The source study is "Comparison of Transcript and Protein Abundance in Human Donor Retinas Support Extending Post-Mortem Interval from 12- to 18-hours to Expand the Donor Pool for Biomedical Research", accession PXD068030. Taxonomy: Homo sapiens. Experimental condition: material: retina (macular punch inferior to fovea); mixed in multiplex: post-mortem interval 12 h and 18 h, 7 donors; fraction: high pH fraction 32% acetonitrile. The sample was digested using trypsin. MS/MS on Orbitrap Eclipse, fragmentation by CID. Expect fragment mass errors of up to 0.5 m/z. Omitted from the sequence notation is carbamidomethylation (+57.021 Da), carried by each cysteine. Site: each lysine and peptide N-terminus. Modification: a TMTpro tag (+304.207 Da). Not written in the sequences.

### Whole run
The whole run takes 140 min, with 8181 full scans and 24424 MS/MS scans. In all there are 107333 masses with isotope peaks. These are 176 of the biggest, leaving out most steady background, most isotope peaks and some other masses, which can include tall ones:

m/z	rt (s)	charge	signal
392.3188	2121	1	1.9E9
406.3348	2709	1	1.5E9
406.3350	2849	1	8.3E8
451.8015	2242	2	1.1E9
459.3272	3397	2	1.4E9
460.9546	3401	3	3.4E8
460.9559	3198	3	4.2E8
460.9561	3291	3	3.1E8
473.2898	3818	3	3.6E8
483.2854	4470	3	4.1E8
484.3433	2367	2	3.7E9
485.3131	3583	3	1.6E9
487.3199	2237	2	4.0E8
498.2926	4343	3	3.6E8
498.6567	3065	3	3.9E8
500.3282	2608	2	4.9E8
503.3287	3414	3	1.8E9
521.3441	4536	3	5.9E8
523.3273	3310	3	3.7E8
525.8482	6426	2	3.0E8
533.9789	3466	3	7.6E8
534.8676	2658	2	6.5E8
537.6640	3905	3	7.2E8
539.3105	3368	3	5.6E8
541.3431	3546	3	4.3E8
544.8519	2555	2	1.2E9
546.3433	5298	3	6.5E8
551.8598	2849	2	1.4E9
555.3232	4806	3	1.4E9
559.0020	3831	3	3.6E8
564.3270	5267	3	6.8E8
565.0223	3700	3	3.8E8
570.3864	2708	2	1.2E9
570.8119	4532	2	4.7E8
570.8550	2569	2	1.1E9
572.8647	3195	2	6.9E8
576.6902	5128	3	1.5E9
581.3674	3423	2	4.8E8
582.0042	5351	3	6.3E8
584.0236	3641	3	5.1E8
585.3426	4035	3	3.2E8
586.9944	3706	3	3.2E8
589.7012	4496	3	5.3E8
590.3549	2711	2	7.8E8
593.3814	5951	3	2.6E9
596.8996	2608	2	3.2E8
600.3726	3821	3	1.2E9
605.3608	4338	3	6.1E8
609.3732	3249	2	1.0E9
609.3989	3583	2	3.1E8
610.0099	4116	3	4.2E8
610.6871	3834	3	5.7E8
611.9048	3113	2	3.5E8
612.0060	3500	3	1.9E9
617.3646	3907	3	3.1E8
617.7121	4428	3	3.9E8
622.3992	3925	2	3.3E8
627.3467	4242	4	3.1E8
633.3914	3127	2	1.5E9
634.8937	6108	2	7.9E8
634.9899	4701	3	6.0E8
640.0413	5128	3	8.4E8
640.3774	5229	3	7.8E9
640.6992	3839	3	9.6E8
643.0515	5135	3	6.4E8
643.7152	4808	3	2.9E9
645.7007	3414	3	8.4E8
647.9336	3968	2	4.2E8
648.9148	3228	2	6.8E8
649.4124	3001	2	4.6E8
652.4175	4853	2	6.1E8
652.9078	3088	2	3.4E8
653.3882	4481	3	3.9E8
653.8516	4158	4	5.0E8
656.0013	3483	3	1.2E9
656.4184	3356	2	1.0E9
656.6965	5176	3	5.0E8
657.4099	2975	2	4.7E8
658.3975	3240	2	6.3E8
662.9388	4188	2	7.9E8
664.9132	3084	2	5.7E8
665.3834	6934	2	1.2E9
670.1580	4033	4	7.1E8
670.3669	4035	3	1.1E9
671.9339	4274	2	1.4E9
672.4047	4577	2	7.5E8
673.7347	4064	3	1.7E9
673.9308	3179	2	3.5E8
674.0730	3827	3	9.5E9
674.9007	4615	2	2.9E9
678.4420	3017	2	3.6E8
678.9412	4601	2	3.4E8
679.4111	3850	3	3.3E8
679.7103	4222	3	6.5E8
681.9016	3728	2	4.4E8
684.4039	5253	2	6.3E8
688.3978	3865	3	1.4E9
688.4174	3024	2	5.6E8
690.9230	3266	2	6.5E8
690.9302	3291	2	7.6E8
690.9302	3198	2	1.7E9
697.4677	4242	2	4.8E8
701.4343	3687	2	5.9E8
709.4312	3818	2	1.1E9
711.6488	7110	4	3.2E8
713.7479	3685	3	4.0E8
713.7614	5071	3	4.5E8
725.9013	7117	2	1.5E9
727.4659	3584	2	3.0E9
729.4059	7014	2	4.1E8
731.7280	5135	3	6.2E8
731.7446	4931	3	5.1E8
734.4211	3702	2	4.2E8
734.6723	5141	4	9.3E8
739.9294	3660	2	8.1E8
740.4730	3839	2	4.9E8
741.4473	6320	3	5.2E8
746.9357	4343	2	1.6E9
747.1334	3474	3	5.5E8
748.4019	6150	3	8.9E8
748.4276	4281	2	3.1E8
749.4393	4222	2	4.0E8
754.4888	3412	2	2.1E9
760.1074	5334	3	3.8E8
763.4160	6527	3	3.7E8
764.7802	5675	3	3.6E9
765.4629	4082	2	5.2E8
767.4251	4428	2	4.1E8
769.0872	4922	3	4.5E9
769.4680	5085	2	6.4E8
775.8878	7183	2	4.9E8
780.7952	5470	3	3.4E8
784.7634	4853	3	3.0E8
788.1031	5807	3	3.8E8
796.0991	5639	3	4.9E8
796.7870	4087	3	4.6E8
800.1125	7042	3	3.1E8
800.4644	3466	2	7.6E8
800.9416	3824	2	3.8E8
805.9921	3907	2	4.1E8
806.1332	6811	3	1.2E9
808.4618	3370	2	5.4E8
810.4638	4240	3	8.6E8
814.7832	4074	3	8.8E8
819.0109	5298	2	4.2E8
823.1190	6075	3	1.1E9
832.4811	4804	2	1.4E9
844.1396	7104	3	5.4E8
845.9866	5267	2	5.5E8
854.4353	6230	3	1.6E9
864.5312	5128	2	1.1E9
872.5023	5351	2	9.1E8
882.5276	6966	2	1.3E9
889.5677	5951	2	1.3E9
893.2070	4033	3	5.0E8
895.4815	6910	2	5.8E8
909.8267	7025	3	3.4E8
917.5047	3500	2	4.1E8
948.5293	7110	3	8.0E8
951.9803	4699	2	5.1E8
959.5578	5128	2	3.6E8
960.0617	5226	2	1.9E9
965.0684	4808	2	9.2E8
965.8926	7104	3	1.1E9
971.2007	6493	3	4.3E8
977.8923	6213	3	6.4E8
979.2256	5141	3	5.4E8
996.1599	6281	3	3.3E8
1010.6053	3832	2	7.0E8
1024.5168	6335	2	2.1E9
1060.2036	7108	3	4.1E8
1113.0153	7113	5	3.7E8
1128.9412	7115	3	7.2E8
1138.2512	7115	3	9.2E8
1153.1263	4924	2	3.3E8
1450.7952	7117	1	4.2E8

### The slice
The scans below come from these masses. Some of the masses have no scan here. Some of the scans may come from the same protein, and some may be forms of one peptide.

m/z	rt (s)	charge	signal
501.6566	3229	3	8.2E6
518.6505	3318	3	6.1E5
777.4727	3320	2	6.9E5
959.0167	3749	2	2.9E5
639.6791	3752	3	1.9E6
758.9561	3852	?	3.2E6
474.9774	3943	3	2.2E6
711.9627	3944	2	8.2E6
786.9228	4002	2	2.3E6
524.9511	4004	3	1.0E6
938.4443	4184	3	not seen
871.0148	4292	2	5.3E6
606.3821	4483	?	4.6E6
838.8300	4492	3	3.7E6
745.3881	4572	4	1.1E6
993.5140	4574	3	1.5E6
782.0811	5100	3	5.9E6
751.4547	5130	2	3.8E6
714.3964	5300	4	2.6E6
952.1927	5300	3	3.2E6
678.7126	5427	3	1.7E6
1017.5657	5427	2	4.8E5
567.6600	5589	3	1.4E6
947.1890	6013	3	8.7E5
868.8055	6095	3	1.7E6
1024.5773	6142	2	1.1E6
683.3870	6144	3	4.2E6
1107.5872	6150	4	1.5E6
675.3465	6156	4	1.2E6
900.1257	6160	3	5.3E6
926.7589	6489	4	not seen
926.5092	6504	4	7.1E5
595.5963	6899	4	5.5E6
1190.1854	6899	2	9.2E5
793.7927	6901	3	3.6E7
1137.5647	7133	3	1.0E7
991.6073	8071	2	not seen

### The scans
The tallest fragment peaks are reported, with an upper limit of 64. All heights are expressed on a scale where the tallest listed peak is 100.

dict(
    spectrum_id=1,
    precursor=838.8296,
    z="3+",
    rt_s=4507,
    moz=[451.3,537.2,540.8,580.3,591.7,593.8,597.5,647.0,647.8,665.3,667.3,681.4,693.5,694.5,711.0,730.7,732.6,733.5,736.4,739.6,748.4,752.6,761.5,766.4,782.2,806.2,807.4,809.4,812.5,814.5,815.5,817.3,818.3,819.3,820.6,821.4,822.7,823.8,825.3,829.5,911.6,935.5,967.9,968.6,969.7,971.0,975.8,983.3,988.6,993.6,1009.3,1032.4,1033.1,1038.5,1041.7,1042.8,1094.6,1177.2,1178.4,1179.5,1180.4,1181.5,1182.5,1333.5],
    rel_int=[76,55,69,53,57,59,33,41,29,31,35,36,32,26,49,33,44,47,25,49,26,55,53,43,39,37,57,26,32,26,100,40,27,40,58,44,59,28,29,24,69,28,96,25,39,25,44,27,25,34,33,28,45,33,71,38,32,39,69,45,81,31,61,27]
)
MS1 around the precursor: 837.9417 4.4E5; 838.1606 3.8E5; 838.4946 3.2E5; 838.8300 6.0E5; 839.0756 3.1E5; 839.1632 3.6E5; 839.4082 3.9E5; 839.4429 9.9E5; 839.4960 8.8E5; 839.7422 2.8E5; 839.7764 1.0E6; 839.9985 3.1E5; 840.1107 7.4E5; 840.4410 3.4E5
Ions assigned: y1 +K = 451.3, y2 +E = 580.3, y3 +L = 693.5, y4 +N = 807.4, y5 +W = 993.6, y6 +T = 1094.6, b4^2 = 540.8, b5^2 +L = 597.5, b6^2 +V = 647.0, b7^2 +Q = 711.0, b8^2 +T = 761.5, b10^2 +WN = 911.6, b11^2 +L = 967.9, b12^2 +E = 1032.4
Hits:
#1 KDLDLVQTWNLEK (confidence 99%)

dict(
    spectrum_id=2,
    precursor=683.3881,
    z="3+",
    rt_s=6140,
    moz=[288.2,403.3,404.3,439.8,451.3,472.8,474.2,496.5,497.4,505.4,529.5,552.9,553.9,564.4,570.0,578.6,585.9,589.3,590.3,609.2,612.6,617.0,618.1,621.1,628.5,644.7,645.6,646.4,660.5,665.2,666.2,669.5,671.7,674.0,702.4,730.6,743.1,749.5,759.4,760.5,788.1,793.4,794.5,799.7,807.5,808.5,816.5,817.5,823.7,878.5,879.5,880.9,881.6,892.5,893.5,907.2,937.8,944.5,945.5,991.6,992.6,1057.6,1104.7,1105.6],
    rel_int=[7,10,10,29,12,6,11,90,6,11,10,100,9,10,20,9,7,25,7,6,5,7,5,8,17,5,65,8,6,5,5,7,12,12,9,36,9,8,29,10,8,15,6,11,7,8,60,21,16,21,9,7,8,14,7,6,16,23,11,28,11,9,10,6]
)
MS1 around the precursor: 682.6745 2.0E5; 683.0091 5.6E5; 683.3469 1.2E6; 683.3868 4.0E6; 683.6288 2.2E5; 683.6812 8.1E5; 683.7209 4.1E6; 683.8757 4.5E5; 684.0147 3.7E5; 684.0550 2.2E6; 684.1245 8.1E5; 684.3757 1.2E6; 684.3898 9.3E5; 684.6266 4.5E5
Ions assigned: y2 +LR = 288.2, y3 +D = 403.3, y4 +A = 474.2, y5 +D = 589.3, y6 +L = 702.4, y7 +G = 759.4, y8 +G = 816.5, y9 +Q = 944.5, y9^2 = 472.8, y10 +I = 1057.6, y10^2 = 529.5, y11^2 +I = 585.9, y15^2 = 808.5, b3 +QNL = 660.5, b4 +F = 807.5, b5 +A = 878.5, b6 +I = 991.6, b6^2 = 496.5, b7 +I = 1104.7, b7^2 = 552.9, b8^2 +Q = 617.0, b9^2 +G = 645.6, b10^2 +G = 674.0, b11^2 +L = 730.6, b12^2 +D = 788.1, b13^2 +A = 823.7, b15^2 +DL = 937.8, y5 M+1 = 590.3, y7 M+1 = 760.5, y8 M+1 = 817.5, b5 M+1 = 879.5, y9 M+1 = 945.5, b6 M+1 = 992.6, b7 M+1 = 1105.6
Hits:
#1 QNLFAIIQGGLDADLR (confidence 99%)

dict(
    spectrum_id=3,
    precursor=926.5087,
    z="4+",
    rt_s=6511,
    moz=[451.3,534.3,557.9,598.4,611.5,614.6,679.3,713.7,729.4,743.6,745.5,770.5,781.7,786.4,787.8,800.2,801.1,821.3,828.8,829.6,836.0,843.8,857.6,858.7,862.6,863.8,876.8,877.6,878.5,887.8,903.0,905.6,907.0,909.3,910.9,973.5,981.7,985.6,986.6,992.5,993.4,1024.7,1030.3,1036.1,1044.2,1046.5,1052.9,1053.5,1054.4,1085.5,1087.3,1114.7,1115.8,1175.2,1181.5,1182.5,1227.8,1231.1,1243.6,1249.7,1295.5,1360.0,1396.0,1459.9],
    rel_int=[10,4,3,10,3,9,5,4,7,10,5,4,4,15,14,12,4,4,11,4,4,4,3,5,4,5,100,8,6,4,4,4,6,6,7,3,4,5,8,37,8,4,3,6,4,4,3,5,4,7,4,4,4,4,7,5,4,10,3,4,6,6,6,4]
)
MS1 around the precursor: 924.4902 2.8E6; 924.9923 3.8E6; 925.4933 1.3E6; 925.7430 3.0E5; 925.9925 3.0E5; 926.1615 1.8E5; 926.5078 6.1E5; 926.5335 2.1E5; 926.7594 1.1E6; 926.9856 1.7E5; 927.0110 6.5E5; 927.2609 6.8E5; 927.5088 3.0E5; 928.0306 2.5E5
Ions assigned: y1 +K = 451.3, y2 +M[Oxidation] = 598.4, y3 +M = 729.4, y4 +G = 786.4, y6 +AQ = 985.6, y8 +EE = 1243.6, b4 = 745.5, b5 +L = 858.7, b6 +Q = 986.6, b8 +QI = 1227.8, b8^2 = 614.6, b10^2 +EE = 743.6, b11^2 +L = 800.2, b12^2 +G = 828.8, b17^2 = 1231.1, b22^3 = 992.5
Hits:
#1 IDVLLQQIEELGSEGKVEEAQGMM[Oxidation]K (confidence 90%)
#2 IDVLLQQIEELGSEGKVEEAQGM[Oxidation]MK (confidence 10%)
The site of the modification is ambiguous.

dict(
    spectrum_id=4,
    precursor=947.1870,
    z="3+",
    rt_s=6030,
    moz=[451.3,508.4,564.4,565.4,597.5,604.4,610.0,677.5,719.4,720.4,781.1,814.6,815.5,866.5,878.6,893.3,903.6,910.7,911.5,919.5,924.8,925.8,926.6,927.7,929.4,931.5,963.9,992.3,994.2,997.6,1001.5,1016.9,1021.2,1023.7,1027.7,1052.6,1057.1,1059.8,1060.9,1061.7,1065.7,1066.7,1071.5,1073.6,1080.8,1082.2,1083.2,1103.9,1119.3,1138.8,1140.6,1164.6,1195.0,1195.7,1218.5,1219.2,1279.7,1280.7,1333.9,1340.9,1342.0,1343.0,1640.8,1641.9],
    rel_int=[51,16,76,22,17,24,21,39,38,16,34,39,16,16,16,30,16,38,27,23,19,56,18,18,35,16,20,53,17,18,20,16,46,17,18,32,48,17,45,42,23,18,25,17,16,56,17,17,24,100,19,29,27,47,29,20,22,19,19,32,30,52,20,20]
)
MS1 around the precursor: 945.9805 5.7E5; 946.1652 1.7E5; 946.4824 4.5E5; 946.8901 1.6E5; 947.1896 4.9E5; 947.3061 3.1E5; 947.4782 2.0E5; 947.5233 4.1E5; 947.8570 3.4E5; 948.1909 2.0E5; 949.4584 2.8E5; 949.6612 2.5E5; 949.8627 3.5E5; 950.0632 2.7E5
Ions assigned: y1 +K = 451.3, y2 +L = 564.4, y3 +I = 677.5, y4 +H = 814.6, y7^2 +YLQ = 610.0, y8 +D = 1333.9, y10^2 +LN = 781.1, y15^2 = 1060.9, b3 +VTV = 604.4, b4 +N[Deamidated] = 719.4, b8 = 1164.6, b9 +D = 1279.7, b13^2 = 893.3, b16^2 +LQH = 1082.2, b17^2 +I = 1138.8, b18^2 +L = 1195.0, y2 M+1 = 565.4, b4 M+1 = 720.4, y4 M+1 = 815.5, b9 M+1 = 1280.7
Hits:
#1 VTVN[Deamidated]TNMVDLNDYLQHILK (confidence 90%)
#2 VTVNTN[Deamidated]MVDLNDYLQHILK (confidence 5%)
The site of the modification is ambiguous.

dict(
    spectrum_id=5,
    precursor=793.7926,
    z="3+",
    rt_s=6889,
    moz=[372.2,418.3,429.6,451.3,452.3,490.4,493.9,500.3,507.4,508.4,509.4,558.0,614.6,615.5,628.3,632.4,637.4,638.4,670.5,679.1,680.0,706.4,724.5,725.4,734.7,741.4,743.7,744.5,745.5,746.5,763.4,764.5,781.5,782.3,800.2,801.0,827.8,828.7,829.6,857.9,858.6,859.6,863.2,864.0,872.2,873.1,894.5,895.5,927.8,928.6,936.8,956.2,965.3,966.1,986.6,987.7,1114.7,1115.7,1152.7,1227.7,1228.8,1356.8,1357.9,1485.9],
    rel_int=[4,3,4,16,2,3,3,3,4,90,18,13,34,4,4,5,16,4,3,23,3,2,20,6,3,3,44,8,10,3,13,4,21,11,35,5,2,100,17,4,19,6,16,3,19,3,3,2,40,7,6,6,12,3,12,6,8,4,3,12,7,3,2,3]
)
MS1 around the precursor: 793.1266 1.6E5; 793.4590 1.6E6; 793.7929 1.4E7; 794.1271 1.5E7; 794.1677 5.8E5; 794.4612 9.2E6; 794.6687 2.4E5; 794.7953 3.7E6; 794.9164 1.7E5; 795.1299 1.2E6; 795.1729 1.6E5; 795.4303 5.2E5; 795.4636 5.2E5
Relative to scan 3, this peptide measures about 1323.65 Da lighter. Shared peaks include that scan's b5, b6, b8, b8^2, b10^2, b11^2, b12^2 and y1.
Ions assigned: y1 +K = 451.3, y2 +G = 508.4, y3 +E = 637.4, y4 +S = 724.5, y5 +G = 781.5, y6 +L = 894.5, y8 +EE = 1152.7, b1 +I = 418.3, b3 +DV = 632.4, b4 +L = 745.5, b5 +L = 858.6, b6 +Q = 986.6, b7 +Q = 1114.7, b7^2 = 558.0, b8 +I = 1227.7, b8^2 = 614.6, b9 +E = 1356.8, b9^2 = 679.1, b10 +E = 1485.9, b10^2 = 743.7, b11^2 +L = 800.2, b12^2 +G = 828.7, b13^2 +S = 872.2, b15^2 +EG = 965.3, y2-H2O = 490.4, y4-H2O = 706.4, y5-H2O = 763.4, b13-H2O^2 = 863.2, b14-H2O^2 = 927.8, y1 M+1 = 452.3, y2 M+1 = 509.4, y3 M+1 = 638.4, y4 M+1 = 725.4, b4 M+1 = 746.5, b5 M+1 = 859.6, y6 M+1 = 895.5, b6 M+1 = 987.7, b7 M+1 = 1115.7, b8 M+1 = 1228.8, b9 M+1 = 1357.9
Hits:
#1 IDVLLQQIEELGSEGK (confidence 99%)

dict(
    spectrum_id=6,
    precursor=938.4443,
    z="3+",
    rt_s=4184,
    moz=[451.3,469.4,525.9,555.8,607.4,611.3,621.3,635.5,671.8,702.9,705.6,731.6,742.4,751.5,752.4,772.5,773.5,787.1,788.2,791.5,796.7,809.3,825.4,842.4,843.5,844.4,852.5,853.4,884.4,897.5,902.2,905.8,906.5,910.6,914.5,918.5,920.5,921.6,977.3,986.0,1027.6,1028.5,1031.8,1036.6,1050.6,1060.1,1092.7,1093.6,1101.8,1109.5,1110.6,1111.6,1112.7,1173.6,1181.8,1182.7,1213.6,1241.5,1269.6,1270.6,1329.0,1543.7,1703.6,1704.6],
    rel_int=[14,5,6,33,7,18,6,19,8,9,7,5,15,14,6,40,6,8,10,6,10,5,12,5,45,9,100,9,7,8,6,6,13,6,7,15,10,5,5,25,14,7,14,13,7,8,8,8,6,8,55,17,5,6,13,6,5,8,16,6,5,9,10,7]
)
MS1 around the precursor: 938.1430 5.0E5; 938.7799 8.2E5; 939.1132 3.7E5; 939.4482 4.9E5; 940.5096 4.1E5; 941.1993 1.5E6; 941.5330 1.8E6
Ions assigned: y1 +K = 451.3, y2 +C = 611.3, y3 +M = 742.4, y4 +T = 843.5, y10^2 = 705.6, y11^2 +Y = 787.1, b4 = 791.5, b5 +N[Deamidated] = 906.5, b8 +GFM = 1241.5, b8^2 = 621.3, b9^2 +Y = 702.9, b10^2 +G = 731.6, b11^2 +N = 788.2, b15^2 = 986.0, b16^2 +T = 1036.6, b18^2 +MC = 1181.8, y4-H2O = 825.4, b14-H2O^2 = 920.5, b16-H2O^2 = 1027.6, a8 = 1213.6, b7^2 or y7^2 = 555.8, y12^2 or b12^2 = 852.5, y7 or b7 = 1110.6, b12 or y12 = 1703.6, y4 M+1 = 844.4
Hits:
#1 MHSMN[Deamidated]GFMYGNQPGLTMCK (confidence 90%)

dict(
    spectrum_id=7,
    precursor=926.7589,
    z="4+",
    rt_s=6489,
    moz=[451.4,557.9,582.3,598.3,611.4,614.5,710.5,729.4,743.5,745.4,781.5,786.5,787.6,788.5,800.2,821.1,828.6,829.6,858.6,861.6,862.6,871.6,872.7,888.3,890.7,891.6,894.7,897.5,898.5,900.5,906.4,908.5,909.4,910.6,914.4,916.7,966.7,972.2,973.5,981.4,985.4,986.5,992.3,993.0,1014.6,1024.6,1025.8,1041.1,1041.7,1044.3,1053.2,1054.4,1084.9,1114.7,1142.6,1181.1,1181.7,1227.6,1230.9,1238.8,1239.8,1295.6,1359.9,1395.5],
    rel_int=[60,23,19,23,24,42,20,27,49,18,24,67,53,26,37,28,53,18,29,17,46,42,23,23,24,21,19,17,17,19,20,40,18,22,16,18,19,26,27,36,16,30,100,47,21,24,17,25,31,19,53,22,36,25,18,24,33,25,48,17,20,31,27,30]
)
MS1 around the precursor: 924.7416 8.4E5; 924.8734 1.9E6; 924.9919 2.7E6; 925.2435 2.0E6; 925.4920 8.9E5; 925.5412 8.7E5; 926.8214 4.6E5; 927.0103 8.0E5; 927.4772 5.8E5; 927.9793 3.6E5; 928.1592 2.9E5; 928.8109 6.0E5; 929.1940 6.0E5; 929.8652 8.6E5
Ions assigned: y1 +K = 451.4, y2 +M[Oxidation] = 598.3, y3 +M = 729.4, y4 +G = 786.5, y5 +Q = 914.4, y6 +A = 985.4, y10^2 = 888.3, y11^2 +G = 916.7, y12^2 +E = 981.4, y14^2 +GS = 1053.2, y17^2 +EEL = 1238.8, b4 = 745.4, b5 +L = 858.6, b6 +Q = 986.5, b8 +QI = 1227.6, b12^2 = 828.6, b16^2 = 1181.1, b17^2 +V = 1230.9, b19^2 +EE = 1359.9, b20^2 +A = 1395.5, y5-NH3 = 897.5, y7^2 or b7^2 = 557.9, b3-H2O or b8^2 = 614.5, y13^2 or y22^3 = 1024.6, y7 or b7 = 1114.7, b18^2 or y18^2 = 1295.6
Hits:
#1 IDVLLQQIEELGSEGKVEEAQGMM[Oxidation]K at M+1 (confidence 55%)
#2 IDVLLQQIEELGSEGKVEEAQGM[Oxidation]MK at M+1 (confidence 45%)
The site of the modification is ambiguous.

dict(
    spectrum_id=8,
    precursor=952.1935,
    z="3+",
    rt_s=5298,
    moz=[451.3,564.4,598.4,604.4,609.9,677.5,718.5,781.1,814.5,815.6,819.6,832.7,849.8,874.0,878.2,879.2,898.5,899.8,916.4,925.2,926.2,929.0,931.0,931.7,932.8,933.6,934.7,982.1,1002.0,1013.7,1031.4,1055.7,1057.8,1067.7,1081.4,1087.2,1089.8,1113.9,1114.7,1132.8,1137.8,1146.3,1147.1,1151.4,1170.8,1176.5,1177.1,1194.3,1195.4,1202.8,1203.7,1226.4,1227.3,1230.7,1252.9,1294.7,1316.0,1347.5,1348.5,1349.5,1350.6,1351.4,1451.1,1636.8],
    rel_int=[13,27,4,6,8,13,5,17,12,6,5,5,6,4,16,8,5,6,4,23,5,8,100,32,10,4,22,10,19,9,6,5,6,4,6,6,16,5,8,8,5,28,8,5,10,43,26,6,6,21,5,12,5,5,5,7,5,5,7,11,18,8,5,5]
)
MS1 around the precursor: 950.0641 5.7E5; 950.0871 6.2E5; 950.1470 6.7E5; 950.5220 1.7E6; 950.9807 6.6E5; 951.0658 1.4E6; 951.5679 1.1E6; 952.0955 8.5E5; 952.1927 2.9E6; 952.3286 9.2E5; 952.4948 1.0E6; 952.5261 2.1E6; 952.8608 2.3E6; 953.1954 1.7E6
Compared with scan 4, the neutral mass is about 15.02 Da heavier. Recurring here: scan 4's b3, y1, y2, y3, y4, y7^2 and y10^2. Shifted by that mass, divided by the ion's charge: scan 4's b9 to 1294.7, b16^2 to 1089.8, b17^2 to 1146.3, b18^2 to 1202.8.
Ions assigned: y1 +K = 451.3, y2 +L = 564.4, y3 +I = 677.5, y4 +H = 814.5, y6 +LQ = 1055.7, y7^2 +Y = 609.9, y10^2 +LND = 781.1, y18^2 = 1226.4, b3 +VTV = 604.4, b4 +N = 718.5, b5 +T = 819.6, b9 = 1294.7, b12 +LND = 1636.8, b16^2 = 1089.8, b17^2 +I = 1146.3, b18^2 +L = 1202.8, b6-NH3 = 916.4, y4 M+1 = 815.6
Hits:
#1 VTVNTNM[Oxidation]VDLNDYLQHILK (confidence 99%)

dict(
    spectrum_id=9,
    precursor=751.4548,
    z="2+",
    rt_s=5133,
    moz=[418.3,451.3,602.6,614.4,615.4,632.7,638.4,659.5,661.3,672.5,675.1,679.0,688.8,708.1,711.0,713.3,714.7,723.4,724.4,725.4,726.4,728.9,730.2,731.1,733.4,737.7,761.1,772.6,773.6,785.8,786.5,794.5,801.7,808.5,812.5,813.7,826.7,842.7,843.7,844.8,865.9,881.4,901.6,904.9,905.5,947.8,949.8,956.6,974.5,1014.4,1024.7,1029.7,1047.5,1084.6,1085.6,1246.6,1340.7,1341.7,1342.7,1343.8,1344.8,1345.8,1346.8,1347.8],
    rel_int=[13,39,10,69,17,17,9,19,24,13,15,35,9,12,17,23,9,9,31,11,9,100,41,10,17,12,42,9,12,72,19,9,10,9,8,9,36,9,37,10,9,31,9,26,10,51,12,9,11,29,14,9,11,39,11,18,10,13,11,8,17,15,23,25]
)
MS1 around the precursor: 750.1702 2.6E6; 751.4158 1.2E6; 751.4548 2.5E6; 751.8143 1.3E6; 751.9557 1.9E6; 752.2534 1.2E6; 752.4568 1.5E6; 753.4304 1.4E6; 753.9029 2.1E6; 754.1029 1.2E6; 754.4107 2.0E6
Ions assigned: y7 = 730.2, y8 +L = 843.7, y9 +L = 956.6, y11 +GA = 1084.6, b1 +L = 418.3, b4 +GAL = 659.5, b5 +L = 772.6, b7 +QE = 1029.7, y7-NH3 = 713.3, y7 M+1 = 731.1, y8 M+1 = 844.8, y11 M+1 = 1085.6
Hits:
#1 LGALLQEAVGAR (confidence 90%)

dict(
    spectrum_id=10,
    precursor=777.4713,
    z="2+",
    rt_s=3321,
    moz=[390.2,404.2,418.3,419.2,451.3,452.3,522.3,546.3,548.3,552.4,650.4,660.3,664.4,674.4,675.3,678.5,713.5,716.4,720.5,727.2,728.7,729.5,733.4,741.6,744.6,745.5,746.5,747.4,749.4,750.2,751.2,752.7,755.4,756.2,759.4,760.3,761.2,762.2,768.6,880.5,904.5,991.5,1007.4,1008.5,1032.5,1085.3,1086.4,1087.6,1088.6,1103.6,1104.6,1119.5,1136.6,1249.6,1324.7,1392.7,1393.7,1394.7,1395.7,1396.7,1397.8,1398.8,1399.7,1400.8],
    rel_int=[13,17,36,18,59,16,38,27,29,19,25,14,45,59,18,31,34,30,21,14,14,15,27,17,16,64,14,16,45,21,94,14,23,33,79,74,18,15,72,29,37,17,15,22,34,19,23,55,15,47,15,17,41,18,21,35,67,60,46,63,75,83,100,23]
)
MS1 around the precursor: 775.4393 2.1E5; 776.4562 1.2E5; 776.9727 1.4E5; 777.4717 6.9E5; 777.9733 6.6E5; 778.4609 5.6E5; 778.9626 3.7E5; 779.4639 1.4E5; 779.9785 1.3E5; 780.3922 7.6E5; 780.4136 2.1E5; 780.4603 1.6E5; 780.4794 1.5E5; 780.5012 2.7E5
Ions assigned: y1 +K = 451.3, y2 +A = 522.3, y3 +Q = 650.4, y5 +VM = 880.5, y6 +Q = 1008.5, y7 +Q = 1136.6, b1 +L = 418.3, b2 +Q = 546.3, b3 +Q = 674.4, b5 +VM = 904.5, b6 +Q = 1032.5, b7 +A = 1103.6, y6-NH3 = 991.5, b4-H2O = 755.4, a1 = 390.2, p-H2O^2 = 768.6, y1 M+1 = 452.3, b3 M+1 = 675.3, b7 M+1 = 1104.6
Hits:
#1 LQQVMQAK (confidence 98%)

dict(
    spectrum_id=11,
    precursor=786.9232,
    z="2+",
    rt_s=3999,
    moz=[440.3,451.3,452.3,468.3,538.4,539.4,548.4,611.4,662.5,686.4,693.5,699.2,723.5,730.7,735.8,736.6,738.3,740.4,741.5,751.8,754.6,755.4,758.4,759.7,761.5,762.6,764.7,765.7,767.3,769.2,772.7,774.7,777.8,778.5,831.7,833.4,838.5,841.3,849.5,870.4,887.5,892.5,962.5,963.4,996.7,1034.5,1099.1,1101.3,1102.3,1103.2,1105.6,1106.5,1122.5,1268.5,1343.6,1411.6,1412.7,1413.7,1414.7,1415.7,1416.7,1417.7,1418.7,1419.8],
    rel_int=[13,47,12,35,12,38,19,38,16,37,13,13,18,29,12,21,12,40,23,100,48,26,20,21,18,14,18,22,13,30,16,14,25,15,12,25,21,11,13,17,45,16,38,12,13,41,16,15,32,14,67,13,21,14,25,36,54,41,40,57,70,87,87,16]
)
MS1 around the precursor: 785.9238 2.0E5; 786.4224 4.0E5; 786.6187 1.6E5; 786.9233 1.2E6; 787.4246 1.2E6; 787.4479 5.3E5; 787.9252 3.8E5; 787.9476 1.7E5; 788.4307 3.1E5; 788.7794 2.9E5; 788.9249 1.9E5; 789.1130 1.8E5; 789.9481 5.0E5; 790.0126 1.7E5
Ions assigned: y1 +K = 451.3, y2 +C = 611.4, y3 +E = 740.4, y4 +F = 887.5, y5 +F = 1034.5, y6 +A = 1105.6, b1 +Y = 468.3, b2 +A = 539.4, b3 +F = 686.4, b4 +F = 833.4, b5 +E = 962.5, b6 +C = 1122.5, y4-NH3 = 870.4, a1 = 440.3, p-H2O^2 = 777.8, y1 M+1 = 452.3, y3 M+1 = 741.5, b5 M+1 = 963.4, y6 M+1 = 1106.5
Hits:
#1 YAFFECK (confidence 99%)

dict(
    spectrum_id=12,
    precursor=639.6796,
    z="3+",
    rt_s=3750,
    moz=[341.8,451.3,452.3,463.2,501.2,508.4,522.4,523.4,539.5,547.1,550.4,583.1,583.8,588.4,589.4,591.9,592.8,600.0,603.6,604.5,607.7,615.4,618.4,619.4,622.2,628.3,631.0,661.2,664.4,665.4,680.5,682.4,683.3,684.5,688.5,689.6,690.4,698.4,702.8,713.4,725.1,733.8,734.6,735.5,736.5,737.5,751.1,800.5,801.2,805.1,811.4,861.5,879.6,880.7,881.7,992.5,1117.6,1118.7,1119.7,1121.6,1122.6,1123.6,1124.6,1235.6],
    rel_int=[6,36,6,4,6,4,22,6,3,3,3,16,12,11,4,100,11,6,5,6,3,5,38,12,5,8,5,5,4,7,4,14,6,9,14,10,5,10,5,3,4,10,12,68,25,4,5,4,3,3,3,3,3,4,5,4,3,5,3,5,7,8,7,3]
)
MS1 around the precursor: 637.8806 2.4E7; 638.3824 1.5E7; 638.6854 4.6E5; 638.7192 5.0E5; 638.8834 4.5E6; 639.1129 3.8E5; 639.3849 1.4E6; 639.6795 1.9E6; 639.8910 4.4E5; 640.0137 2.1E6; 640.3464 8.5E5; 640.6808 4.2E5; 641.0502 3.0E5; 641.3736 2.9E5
Ions assigned: y1 +K = 451.3, y2 +A = 522.4, y3 +C = 682.4, y4 +E = 811.4, y5^2 +N = 463.2, y7^2 +PC = 591.9, b3 +VAL = 588.4, b4 +F = 735.5, b6 +PC = 992.5, b8 +NE = 1235.6, b8^2 = 618.4, b9^2 +C = 698.4, b10^2 +A = 733.8, y3-H2O = 664.4, y1 M+1 = 452.3, y2 M+1 = 523.4, b3 M+1 = 589.4, y3 M+1 = 683.3, b4 M+1 = 736.5
Hits:
#1 VALFPCNECAK (confidence 99%)

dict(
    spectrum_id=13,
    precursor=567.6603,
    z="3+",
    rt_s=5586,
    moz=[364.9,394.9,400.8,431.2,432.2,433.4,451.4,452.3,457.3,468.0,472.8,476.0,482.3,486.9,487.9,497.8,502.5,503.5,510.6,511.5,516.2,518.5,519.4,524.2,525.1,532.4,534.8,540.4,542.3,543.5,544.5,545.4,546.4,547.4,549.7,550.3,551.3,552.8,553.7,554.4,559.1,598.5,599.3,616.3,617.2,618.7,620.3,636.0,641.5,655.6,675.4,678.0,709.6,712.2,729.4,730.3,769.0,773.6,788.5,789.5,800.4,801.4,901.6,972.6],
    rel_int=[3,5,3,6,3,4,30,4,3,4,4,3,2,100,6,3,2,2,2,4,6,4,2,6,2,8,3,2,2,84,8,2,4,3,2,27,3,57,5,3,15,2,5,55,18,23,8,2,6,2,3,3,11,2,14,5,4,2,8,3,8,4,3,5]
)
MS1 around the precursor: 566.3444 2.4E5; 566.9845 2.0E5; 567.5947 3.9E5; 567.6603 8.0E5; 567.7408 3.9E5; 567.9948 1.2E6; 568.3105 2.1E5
Ions assigned: y3 +FQH = 431.2, y4 +Q = 559.1, y5 +G = 616.3, y6 +L = 729.4, y7 +A = 800.4, y8^2 +L = 457.3, b4 = 675.4, b5 +L = 788.5, b6 +L = 901.6, b6^2 = 451.4, b7 +A = 972.6, b7^2 = 486.9, b8^2 +L = 543.5, b11^2 +GQF = 709.6, y4-NH3 = 542.3, y5-NH3 = 599.3, y5 M+1 = 617.2, y6 M+1 = 730.3, b5 M+1 = 789.5, y7 M+1 = 801.4
Hits:
#1 LEGALLALGQFQH (confidence 99%)

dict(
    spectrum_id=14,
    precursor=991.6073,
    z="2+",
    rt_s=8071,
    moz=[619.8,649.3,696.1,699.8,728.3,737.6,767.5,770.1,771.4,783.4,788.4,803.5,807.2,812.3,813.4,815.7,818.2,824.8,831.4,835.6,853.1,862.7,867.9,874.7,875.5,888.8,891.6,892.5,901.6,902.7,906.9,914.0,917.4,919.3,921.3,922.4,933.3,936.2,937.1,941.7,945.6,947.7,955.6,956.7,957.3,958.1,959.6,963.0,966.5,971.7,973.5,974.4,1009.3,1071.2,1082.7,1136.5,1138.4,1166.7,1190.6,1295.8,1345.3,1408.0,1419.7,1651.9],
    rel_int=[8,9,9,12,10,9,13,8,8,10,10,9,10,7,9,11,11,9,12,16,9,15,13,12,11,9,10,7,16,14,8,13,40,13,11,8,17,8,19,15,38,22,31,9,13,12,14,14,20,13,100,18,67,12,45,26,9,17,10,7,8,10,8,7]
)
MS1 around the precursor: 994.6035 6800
Ions assigned: none made
Hits: none found

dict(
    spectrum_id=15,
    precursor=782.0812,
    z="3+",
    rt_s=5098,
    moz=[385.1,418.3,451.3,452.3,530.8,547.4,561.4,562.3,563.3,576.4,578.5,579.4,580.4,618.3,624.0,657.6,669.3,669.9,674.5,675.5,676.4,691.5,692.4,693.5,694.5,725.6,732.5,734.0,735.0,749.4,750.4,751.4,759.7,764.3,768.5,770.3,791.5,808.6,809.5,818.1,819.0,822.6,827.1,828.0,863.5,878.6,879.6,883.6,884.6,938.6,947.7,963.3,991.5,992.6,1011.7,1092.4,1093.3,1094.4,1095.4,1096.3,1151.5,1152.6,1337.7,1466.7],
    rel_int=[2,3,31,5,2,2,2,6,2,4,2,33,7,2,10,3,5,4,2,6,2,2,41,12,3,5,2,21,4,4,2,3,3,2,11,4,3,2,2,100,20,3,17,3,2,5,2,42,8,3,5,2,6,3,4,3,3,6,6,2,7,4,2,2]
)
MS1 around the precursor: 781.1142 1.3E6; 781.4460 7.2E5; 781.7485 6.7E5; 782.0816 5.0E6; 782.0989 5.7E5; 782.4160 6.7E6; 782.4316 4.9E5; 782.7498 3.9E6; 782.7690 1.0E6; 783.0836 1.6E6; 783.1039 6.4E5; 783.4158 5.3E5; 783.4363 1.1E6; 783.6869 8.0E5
Ions assigned: y1 +K = 451.3, y2 +Q = 579.4, y3 +L = 692.4, y4 +V = 791.5, y5 +S = 878.6, b1 +L = 418.3, b2 +E = 547.4, b3 +A = 618.3, b4 +M = 749.4, b5 +N = 863.5, b6 +Q = 991.5, b7 +C = 1151.5, b7^2 = 576.4, b8 +W = 1337.7, b8^2 = 669.3, b9 +E = 1466.7, b9^2 = 734.0, b11^2 +SV = 827.1, b12^2 +L = 883.6, y2-H2O = 561.4, y2-NH3 = 562.3, y3-H2O = 674.5, y3-NH3 = 675.5, b10-H2O^2 = 768.5, b11-H2O^2 = 818.1, y1 M+1 = 452.3, y2-NH3 M+1 = 563.3, y2 M+1 = 580.4, y3-NH3 M+1 = 676.4, y3 M+1 = 693.5, b4 M+1 = 750.4, y5 M+1 = 879.6, b6 M+1 = 992.6, b7 M+1 = 1152.6
Hits:
#1 LEAMNQCWESVLQK (confidence 99%)

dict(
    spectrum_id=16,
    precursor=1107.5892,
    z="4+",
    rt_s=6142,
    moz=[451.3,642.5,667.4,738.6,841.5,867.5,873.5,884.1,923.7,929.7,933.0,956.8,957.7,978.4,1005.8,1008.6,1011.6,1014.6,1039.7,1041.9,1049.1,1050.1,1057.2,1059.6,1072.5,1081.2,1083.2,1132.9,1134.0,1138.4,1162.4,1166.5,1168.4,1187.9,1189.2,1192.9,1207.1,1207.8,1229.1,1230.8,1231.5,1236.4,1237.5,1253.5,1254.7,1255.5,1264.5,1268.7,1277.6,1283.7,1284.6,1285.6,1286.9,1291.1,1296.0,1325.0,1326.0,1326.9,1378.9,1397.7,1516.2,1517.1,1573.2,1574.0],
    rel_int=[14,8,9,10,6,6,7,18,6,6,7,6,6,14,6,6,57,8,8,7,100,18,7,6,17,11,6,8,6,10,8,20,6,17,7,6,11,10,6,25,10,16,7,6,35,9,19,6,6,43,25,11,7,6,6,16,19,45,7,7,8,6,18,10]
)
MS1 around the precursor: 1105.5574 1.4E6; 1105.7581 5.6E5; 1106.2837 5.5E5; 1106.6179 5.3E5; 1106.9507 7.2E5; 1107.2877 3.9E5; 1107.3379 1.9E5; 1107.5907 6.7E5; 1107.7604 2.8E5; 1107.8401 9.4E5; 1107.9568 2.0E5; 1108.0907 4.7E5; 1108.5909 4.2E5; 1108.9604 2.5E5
Ions assigned: y1 +K = 451.3, y3 +SE = 667.4, y4 +A = 738.6, y5 +E = 867.5, y6 +F = 1014.6, y9 +PTA = 1283.7, y9^2 = 642.5, y13^2 = 841.5, y29^3 = 1162.4, b21^2 = 1325.0, b27^3 = 1081.2, b29^3 +TA = 1138.4, y10-H2O = 1378.9, b7-H2O = 1011.6, y9 M+1 = 1284.6
Hits:
#1 LGTIRPSSSVMNMHEIYTVLNPGEVLPTAFEASEK at M+1 (confidence 80%)

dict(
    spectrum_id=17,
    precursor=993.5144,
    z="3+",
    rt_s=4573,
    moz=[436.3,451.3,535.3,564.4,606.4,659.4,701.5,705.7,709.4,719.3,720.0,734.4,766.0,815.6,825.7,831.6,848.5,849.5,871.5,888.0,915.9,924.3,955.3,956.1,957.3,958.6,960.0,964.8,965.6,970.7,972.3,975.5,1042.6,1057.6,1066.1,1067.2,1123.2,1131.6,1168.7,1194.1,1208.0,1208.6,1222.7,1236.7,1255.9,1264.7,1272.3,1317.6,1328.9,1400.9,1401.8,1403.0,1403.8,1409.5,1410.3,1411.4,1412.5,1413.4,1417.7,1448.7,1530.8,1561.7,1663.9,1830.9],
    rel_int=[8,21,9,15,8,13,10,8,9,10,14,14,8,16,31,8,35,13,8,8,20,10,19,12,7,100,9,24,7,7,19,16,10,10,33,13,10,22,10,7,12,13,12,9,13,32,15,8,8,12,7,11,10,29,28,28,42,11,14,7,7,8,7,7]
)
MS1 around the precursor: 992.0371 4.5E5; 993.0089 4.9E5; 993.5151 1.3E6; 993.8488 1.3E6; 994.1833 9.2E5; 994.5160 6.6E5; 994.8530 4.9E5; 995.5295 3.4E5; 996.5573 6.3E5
Ions assigned: y1 +K = 451.3, y2 +L = 564.4, y3 +H = 701.5, y4 +N = 815.6, y6 +NL = 1042.6, y9 +SCQ = 1417.7, y9^2 = 709.4, y10 +L = 1530.8, y10^2 = 766.0, y11^2 +M = 831.6, y12^2 +W = 924.3, y15^2 +PGE = 1066.1, y16^2 +N = 1123.2, y18^2 +AQ = 1222.7, y19^2 +V = 1272.3, b1 +M = 436.3, b2 +V = 535.3, b3 +A = 606.4, b4 +Q = 734.4, b5 +N = 848.5, b8 +PGE = 1131.6, b9 +W = 1317.6, b9^2 = 659.4, b10 +M = 1448.7, b11 +L = 1561.7, b18^2 = 1208.0, b19^2 +L = 1264.7, y12-NH3 = 1830.9, b14-H2O^2 = 960.0, b5 M+1 = 849.5
Hits:
#1 MVAQNPGEWMLSCQNLNHLK (confidence 99%)

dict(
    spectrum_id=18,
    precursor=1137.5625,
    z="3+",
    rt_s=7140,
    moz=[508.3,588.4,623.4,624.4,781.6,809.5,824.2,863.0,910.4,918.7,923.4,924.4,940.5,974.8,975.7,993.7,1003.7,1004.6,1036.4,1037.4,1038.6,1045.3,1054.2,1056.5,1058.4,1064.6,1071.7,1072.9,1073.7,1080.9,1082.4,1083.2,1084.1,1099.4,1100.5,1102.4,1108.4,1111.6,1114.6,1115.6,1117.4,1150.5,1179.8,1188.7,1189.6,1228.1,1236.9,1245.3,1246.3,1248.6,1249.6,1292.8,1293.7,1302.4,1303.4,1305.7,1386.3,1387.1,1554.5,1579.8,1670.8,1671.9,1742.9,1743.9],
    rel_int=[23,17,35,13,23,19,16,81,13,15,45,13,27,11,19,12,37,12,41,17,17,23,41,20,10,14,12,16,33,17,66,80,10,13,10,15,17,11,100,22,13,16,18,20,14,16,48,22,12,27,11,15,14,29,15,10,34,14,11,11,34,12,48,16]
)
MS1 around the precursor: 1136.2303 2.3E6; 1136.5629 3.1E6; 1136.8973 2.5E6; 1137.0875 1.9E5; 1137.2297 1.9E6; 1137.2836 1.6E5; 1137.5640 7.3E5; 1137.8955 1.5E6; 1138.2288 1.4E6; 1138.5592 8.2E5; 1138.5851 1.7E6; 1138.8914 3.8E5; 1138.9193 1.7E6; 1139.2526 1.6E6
Ions assigned: none made
Hits: unidentified

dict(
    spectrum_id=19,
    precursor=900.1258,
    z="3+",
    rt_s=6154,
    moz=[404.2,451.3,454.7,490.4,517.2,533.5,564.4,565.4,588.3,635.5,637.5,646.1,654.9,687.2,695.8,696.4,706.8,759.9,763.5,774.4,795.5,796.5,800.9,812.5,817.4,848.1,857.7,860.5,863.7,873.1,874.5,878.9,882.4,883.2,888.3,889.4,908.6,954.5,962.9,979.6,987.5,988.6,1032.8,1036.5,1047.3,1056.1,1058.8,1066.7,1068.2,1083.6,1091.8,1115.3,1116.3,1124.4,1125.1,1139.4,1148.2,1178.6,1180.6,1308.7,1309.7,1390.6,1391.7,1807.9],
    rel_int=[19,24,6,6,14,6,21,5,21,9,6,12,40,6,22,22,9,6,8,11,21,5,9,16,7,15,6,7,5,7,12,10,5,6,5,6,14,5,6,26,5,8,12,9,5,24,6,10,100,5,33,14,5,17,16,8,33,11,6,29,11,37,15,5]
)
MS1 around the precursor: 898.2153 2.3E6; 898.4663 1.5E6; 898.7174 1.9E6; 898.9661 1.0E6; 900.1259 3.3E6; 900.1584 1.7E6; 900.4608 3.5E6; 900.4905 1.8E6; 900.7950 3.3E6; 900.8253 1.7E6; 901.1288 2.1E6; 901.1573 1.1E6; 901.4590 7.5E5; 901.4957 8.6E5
Ions assigned: y3 +NDR = 404.2, y4 +I = 517.2, y5 +A = 588.3, y6 +W = 774.4, y7 +D = 889.4, y8 +F = 1036.5, y11 +PEQ = 1390.6, y11^2 = 695.8, y12^2 +Q = 759.9, y14^2 +SN = 860.5, y18^2 = 1058.8, y19^2 +M = 1124.4, b3 +FML = 696.4, b4 +V = 795.5, b5 +L = 908.6, b6 +A = 979.6, b6^2 = 490.4, b7 +S = 1066.7, b8 +N = 1180.6, b9 +Q = 1308.7, b9^2 = 654.9, b14^2 = 962.9, b15^2 +W = 1056.1, b16^2 +A = 1091.8, b17^2 +I = 1148.2, y19-H2O^2 = 1115.3, b15-H2O^2 = 1047.3, b17-H2O^2 = 1139.4, b4 M+1 = 796.5, b9 M+1 = 1309.7, y11 M+1 = 1391.7
Hits:
#1 FMLVLASNQPEQFDWAINDR (confidence 99%)

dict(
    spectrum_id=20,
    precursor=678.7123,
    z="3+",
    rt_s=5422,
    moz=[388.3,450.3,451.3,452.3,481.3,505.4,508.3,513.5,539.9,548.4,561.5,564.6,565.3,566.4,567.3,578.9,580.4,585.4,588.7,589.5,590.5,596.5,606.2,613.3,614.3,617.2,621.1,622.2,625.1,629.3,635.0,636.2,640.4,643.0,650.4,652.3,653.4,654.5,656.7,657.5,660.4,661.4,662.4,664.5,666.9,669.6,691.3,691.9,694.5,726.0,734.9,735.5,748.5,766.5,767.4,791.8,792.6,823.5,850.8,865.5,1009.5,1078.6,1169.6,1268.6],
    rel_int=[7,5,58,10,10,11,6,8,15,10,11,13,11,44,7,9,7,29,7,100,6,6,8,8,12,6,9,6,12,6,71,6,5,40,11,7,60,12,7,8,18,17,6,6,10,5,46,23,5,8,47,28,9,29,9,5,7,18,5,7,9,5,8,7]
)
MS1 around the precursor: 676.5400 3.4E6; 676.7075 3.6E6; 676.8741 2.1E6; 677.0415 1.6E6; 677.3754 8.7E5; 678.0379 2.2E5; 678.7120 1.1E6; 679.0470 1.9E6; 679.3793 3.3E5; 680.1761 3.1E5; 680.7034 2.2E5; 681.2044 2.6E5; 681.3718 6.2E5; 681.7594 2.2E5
Ions assigned: y1 +K = 451.3, y2 +D = 566.4, y3 +S = 653.4, y4 +L = 766.5, y5 +V = 865.5, y6^2 +C = 513.5, y7^2 +W = 606.2, b3 +YIL = 694.5, b4 +E = 823.5, b5 +W = 1009.5, b5^2 = 505.4, b6 +C = 1169.6, b6^2 = 585.4, b7 +V = 1268.6, b7^2 = 635.0, b8^2 +L = 691.3, b9^2 +S = 734.9, b10^2 +D = 792.6, y2-H2O = 548.4, y4-H2O = 748.5, b9-H2O^2 = 726.0, y1 M+1 = 452.3, y2 M+1 = 567.3, y3 M+1 = 654.5, y4 M+1 = 767.4
Hits:
#1 YILEWCVLSDK (confidence 99%)

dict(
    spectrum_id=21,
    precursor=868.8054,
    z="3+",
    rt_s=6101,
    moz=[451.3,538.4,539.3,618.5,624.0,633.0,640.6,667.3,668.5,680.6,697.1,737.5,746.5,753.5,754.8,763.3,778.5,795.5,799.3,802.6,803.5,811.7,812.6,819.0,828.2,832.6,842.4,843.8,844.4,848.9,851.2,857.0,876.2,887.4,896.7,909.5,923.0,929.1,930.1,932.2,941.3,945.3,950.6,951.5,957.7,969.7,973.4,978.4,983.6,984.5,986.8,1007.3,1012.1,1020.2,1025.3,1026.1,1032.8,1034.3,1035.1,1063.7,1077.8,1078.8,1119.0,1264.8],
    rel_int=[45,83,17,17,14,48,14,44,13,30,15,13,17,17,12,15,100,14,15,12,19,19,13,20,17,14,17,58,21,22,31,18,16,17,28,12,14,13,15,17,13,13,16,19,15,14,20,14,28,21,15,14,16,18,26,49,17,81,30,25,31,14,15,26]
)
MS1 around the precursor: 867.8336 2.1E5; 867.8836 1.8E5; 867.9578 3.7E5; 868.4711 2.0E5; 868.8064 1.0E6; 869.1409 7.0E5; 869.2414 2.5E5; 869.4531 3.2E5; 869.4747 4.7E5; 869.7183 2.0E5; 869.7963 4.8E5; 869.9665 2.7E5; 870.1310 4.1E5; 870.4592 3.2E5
Ions assigned: y1 +K = 451.3, y2 +S = 538.4, y3 +E = 667.3, y4 +Q = 795.5, y6 +ST = 983.6, y12^2 = 828.2, y14^2 +GF = 930.1, b3 +SLL = 618.5, b4 +Q = 746.5, b5 +G = 803.5, b6 +F = 950.6, b7 +I = 1063.7, b9 +NS = 1264.8, b9^2 = 633.0, b12^2 +LDE = 811.7, b15^2 +STQ = 969.7, b16^2 +E = 1034.3, b17^2 +S = 1077.8, b9-H2O^2 = 624.0, b10-H2O^2 = 680.6, b12-H2O^2 = 802.6, b14-H2O^2 or y5 = 896.7, y2 M+1 = 539.3, y3 M+1 = 668.5, y6 M+1 = 984.5
Hits:
#1 SLLQGFINSLDESTQESK (confidence 99%)

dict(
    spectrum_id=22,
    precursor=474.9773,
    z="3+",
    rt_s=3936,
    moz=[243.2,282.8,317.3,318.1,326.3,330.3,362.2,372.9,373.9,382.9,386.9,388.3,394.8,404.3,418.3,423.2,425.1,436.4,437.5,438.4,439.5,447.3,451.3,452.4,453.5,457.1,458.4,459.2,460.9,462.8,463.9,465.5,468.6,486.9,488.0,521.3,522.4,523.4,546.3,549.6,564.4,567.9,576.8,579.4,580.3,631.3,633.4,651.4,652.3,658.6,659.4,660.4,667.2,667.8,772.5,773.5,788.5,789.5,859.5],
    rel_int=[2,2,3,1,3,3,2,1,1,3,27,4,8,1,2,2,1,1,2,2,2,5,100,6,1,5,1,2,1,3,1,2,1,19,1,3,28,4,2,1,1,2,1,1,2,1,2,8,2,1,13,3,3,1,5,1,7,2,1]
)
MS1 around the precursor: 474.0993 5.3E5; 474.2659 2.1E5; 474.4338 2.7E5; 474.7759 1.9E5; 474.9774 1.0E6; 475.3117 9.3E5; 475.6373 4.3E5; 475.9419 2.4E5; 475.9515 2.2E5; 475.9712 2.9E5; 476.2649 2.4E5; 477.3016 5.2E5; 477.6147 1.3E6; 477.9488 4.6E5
Ions assigned: y1 +K = 451.3, y2 +A = 522.4, y3 +E = 651.4, y3^2 = 326.3, y4^2 +L = 382.9, y5^2 +L = 439.5, b1 +I = 418.3, b2 +Q = 546.3, b3 +L = 659.4, b4 +L = 772.5, b4^2 = 386.9, b6^2 +EA = 486.9, y1 M+1 = 452.4, y2 M+1 = 523.4, y3 M+1 = 652.3, b3 M+1 = 660.4, b4 M+1 = 773.5
Hits:
#1 IQLLEAK (confidence 99%)

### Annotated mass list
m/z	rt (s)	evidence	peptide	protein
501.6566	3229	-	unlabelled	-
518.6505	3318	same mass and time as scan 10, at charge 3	LQQVMQAK	PBRM1
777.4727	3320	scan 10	LQQVMQAK	PBRM1
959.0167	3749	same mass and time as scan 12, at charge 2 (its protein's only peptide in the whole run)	VALFPCNECAK	DCTD (rests on one peptide)
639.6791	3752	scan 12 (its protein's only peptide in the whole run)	VALFPCNECAK	DCTD (rests on one peptide)
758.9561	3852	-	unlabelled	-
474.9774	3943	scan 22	IQLLEAK	PBRM1
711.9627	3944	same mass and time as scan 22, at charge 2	IQLLEAK	PBRM1
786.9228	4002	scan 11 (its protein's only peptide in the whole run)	YAFFECK	COA5 (rests on one peptide)
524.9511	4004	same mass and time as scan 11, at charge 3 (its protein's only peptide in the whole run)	YAFFECK	COA5 (rests on one peptide)
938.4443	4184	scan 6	MHSMN[Deamidated]GFMYGNQPGLTMCK	CP
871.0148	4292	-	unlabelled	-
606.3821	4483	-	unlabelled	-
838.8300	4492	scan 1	KDLDLVQTWNLEK	MACF1
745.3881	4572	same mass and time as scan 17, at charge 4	MVAQNPGEWMLSCQNLNHLK	CP
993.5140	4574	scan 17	MVAQNPGEWMLSCQNLNHLK	CP
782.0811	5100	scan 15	LEAMNQCWESVLQK	MACF1
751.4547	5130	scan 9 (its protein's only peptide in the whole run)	LGALLQEAVGAR	FHIP2B (rests on one peptide)
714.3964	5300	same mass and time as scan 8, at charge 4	VTVNTNM[Oxidation]VDLNDYLQHILK	COPB1
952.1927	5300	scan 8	VTVNTNM[Oxidation]VDLNDYLQHILK	COPB1
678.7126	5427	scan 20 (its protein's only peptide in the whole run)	YILEWCVLSDK	IL6ST (rests on one peptide)
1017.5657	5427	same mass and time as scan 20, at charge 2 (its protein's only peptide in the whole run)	YILEWCVLSDK	IL6ST (rests on one peptide)
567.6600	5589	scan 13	LEGALLALGQFQH	MACF1 (or a close relative)
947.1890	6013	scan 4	VTVN[Deamidated]TNMVDLNDYLQHILK (site uncertain)	COPB1
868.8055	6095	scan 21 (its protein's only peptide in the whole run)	SLLQGFINSLDESTQESK	BROX (rests on one peptide)
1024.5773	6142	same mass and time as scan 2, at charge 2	QNLFAIIQGGLDADLR	QTRT1
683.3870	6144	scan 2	QNLFAIIQGGLDADLR	QTRT1
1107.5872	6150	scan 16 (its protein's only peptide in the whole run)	LGTIRPSSSVMNMHEIYTVLNPGEVLPTAFEASEK at M+1 (uncertain)	TINAGL1, if the peptide is right (rests on one peptide)
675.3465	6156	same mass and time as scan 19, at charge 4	FMLVLASNQPEQFDWAINDR	ATAD3A
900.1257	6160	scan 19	FMLVLASNQPEQFDWAINDR	ATAD3A
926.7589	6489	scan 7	IDVLLQQIEELGSEGKVEEAQGMM[Oxidation]K at M+1 (site uncertain)	LUC7L3
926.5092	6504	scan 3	IDVLLQQIEELGSEGKVEEAQGMM[Oxidation]K (site uncertain)	LUC7L3
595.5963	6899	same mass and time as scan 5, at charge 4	IDVLLQQIEELGSEGK	LUC7L3
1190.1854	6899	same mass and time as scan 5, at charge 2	IDVLLQQIEELGSEGK	LUC7L3
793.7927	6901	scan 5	IDVLLQQIEELGSEGK	LUC7L3
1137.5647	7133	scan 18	unlabelled	-
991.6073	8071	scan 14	unlabelled	-

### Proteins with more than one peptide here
- Scans 1, 13 and 15: 3 peptides of Microtubule-actin cross-linking factor 1, isoforms 1/2/3/4/5 (MACF1, Q9UPN3). These scans cover residues 965-977, 6218-6230 and 6306-6319 of its 7388 residues. 1 of the peptides could also come from a close relative.
- Scans 3, 5 and 7: 2 peptides of Luc7-like protein 3 (LUC7L3, O95232). These scans cover residues 136-160 of its 432 residues.
- Scans 6 and 17: 2 peptides of Ceruloplasmin (CP, P00450). These scans cover residues 326-345 and 620-638 of its 1065 residues.
- Scans 10 and 22: 2 peptides of Protein polybromo-1 (PBRM1, Q86U86). These scans cover residues 476-483 and 1309-1315 of its 1689 residues.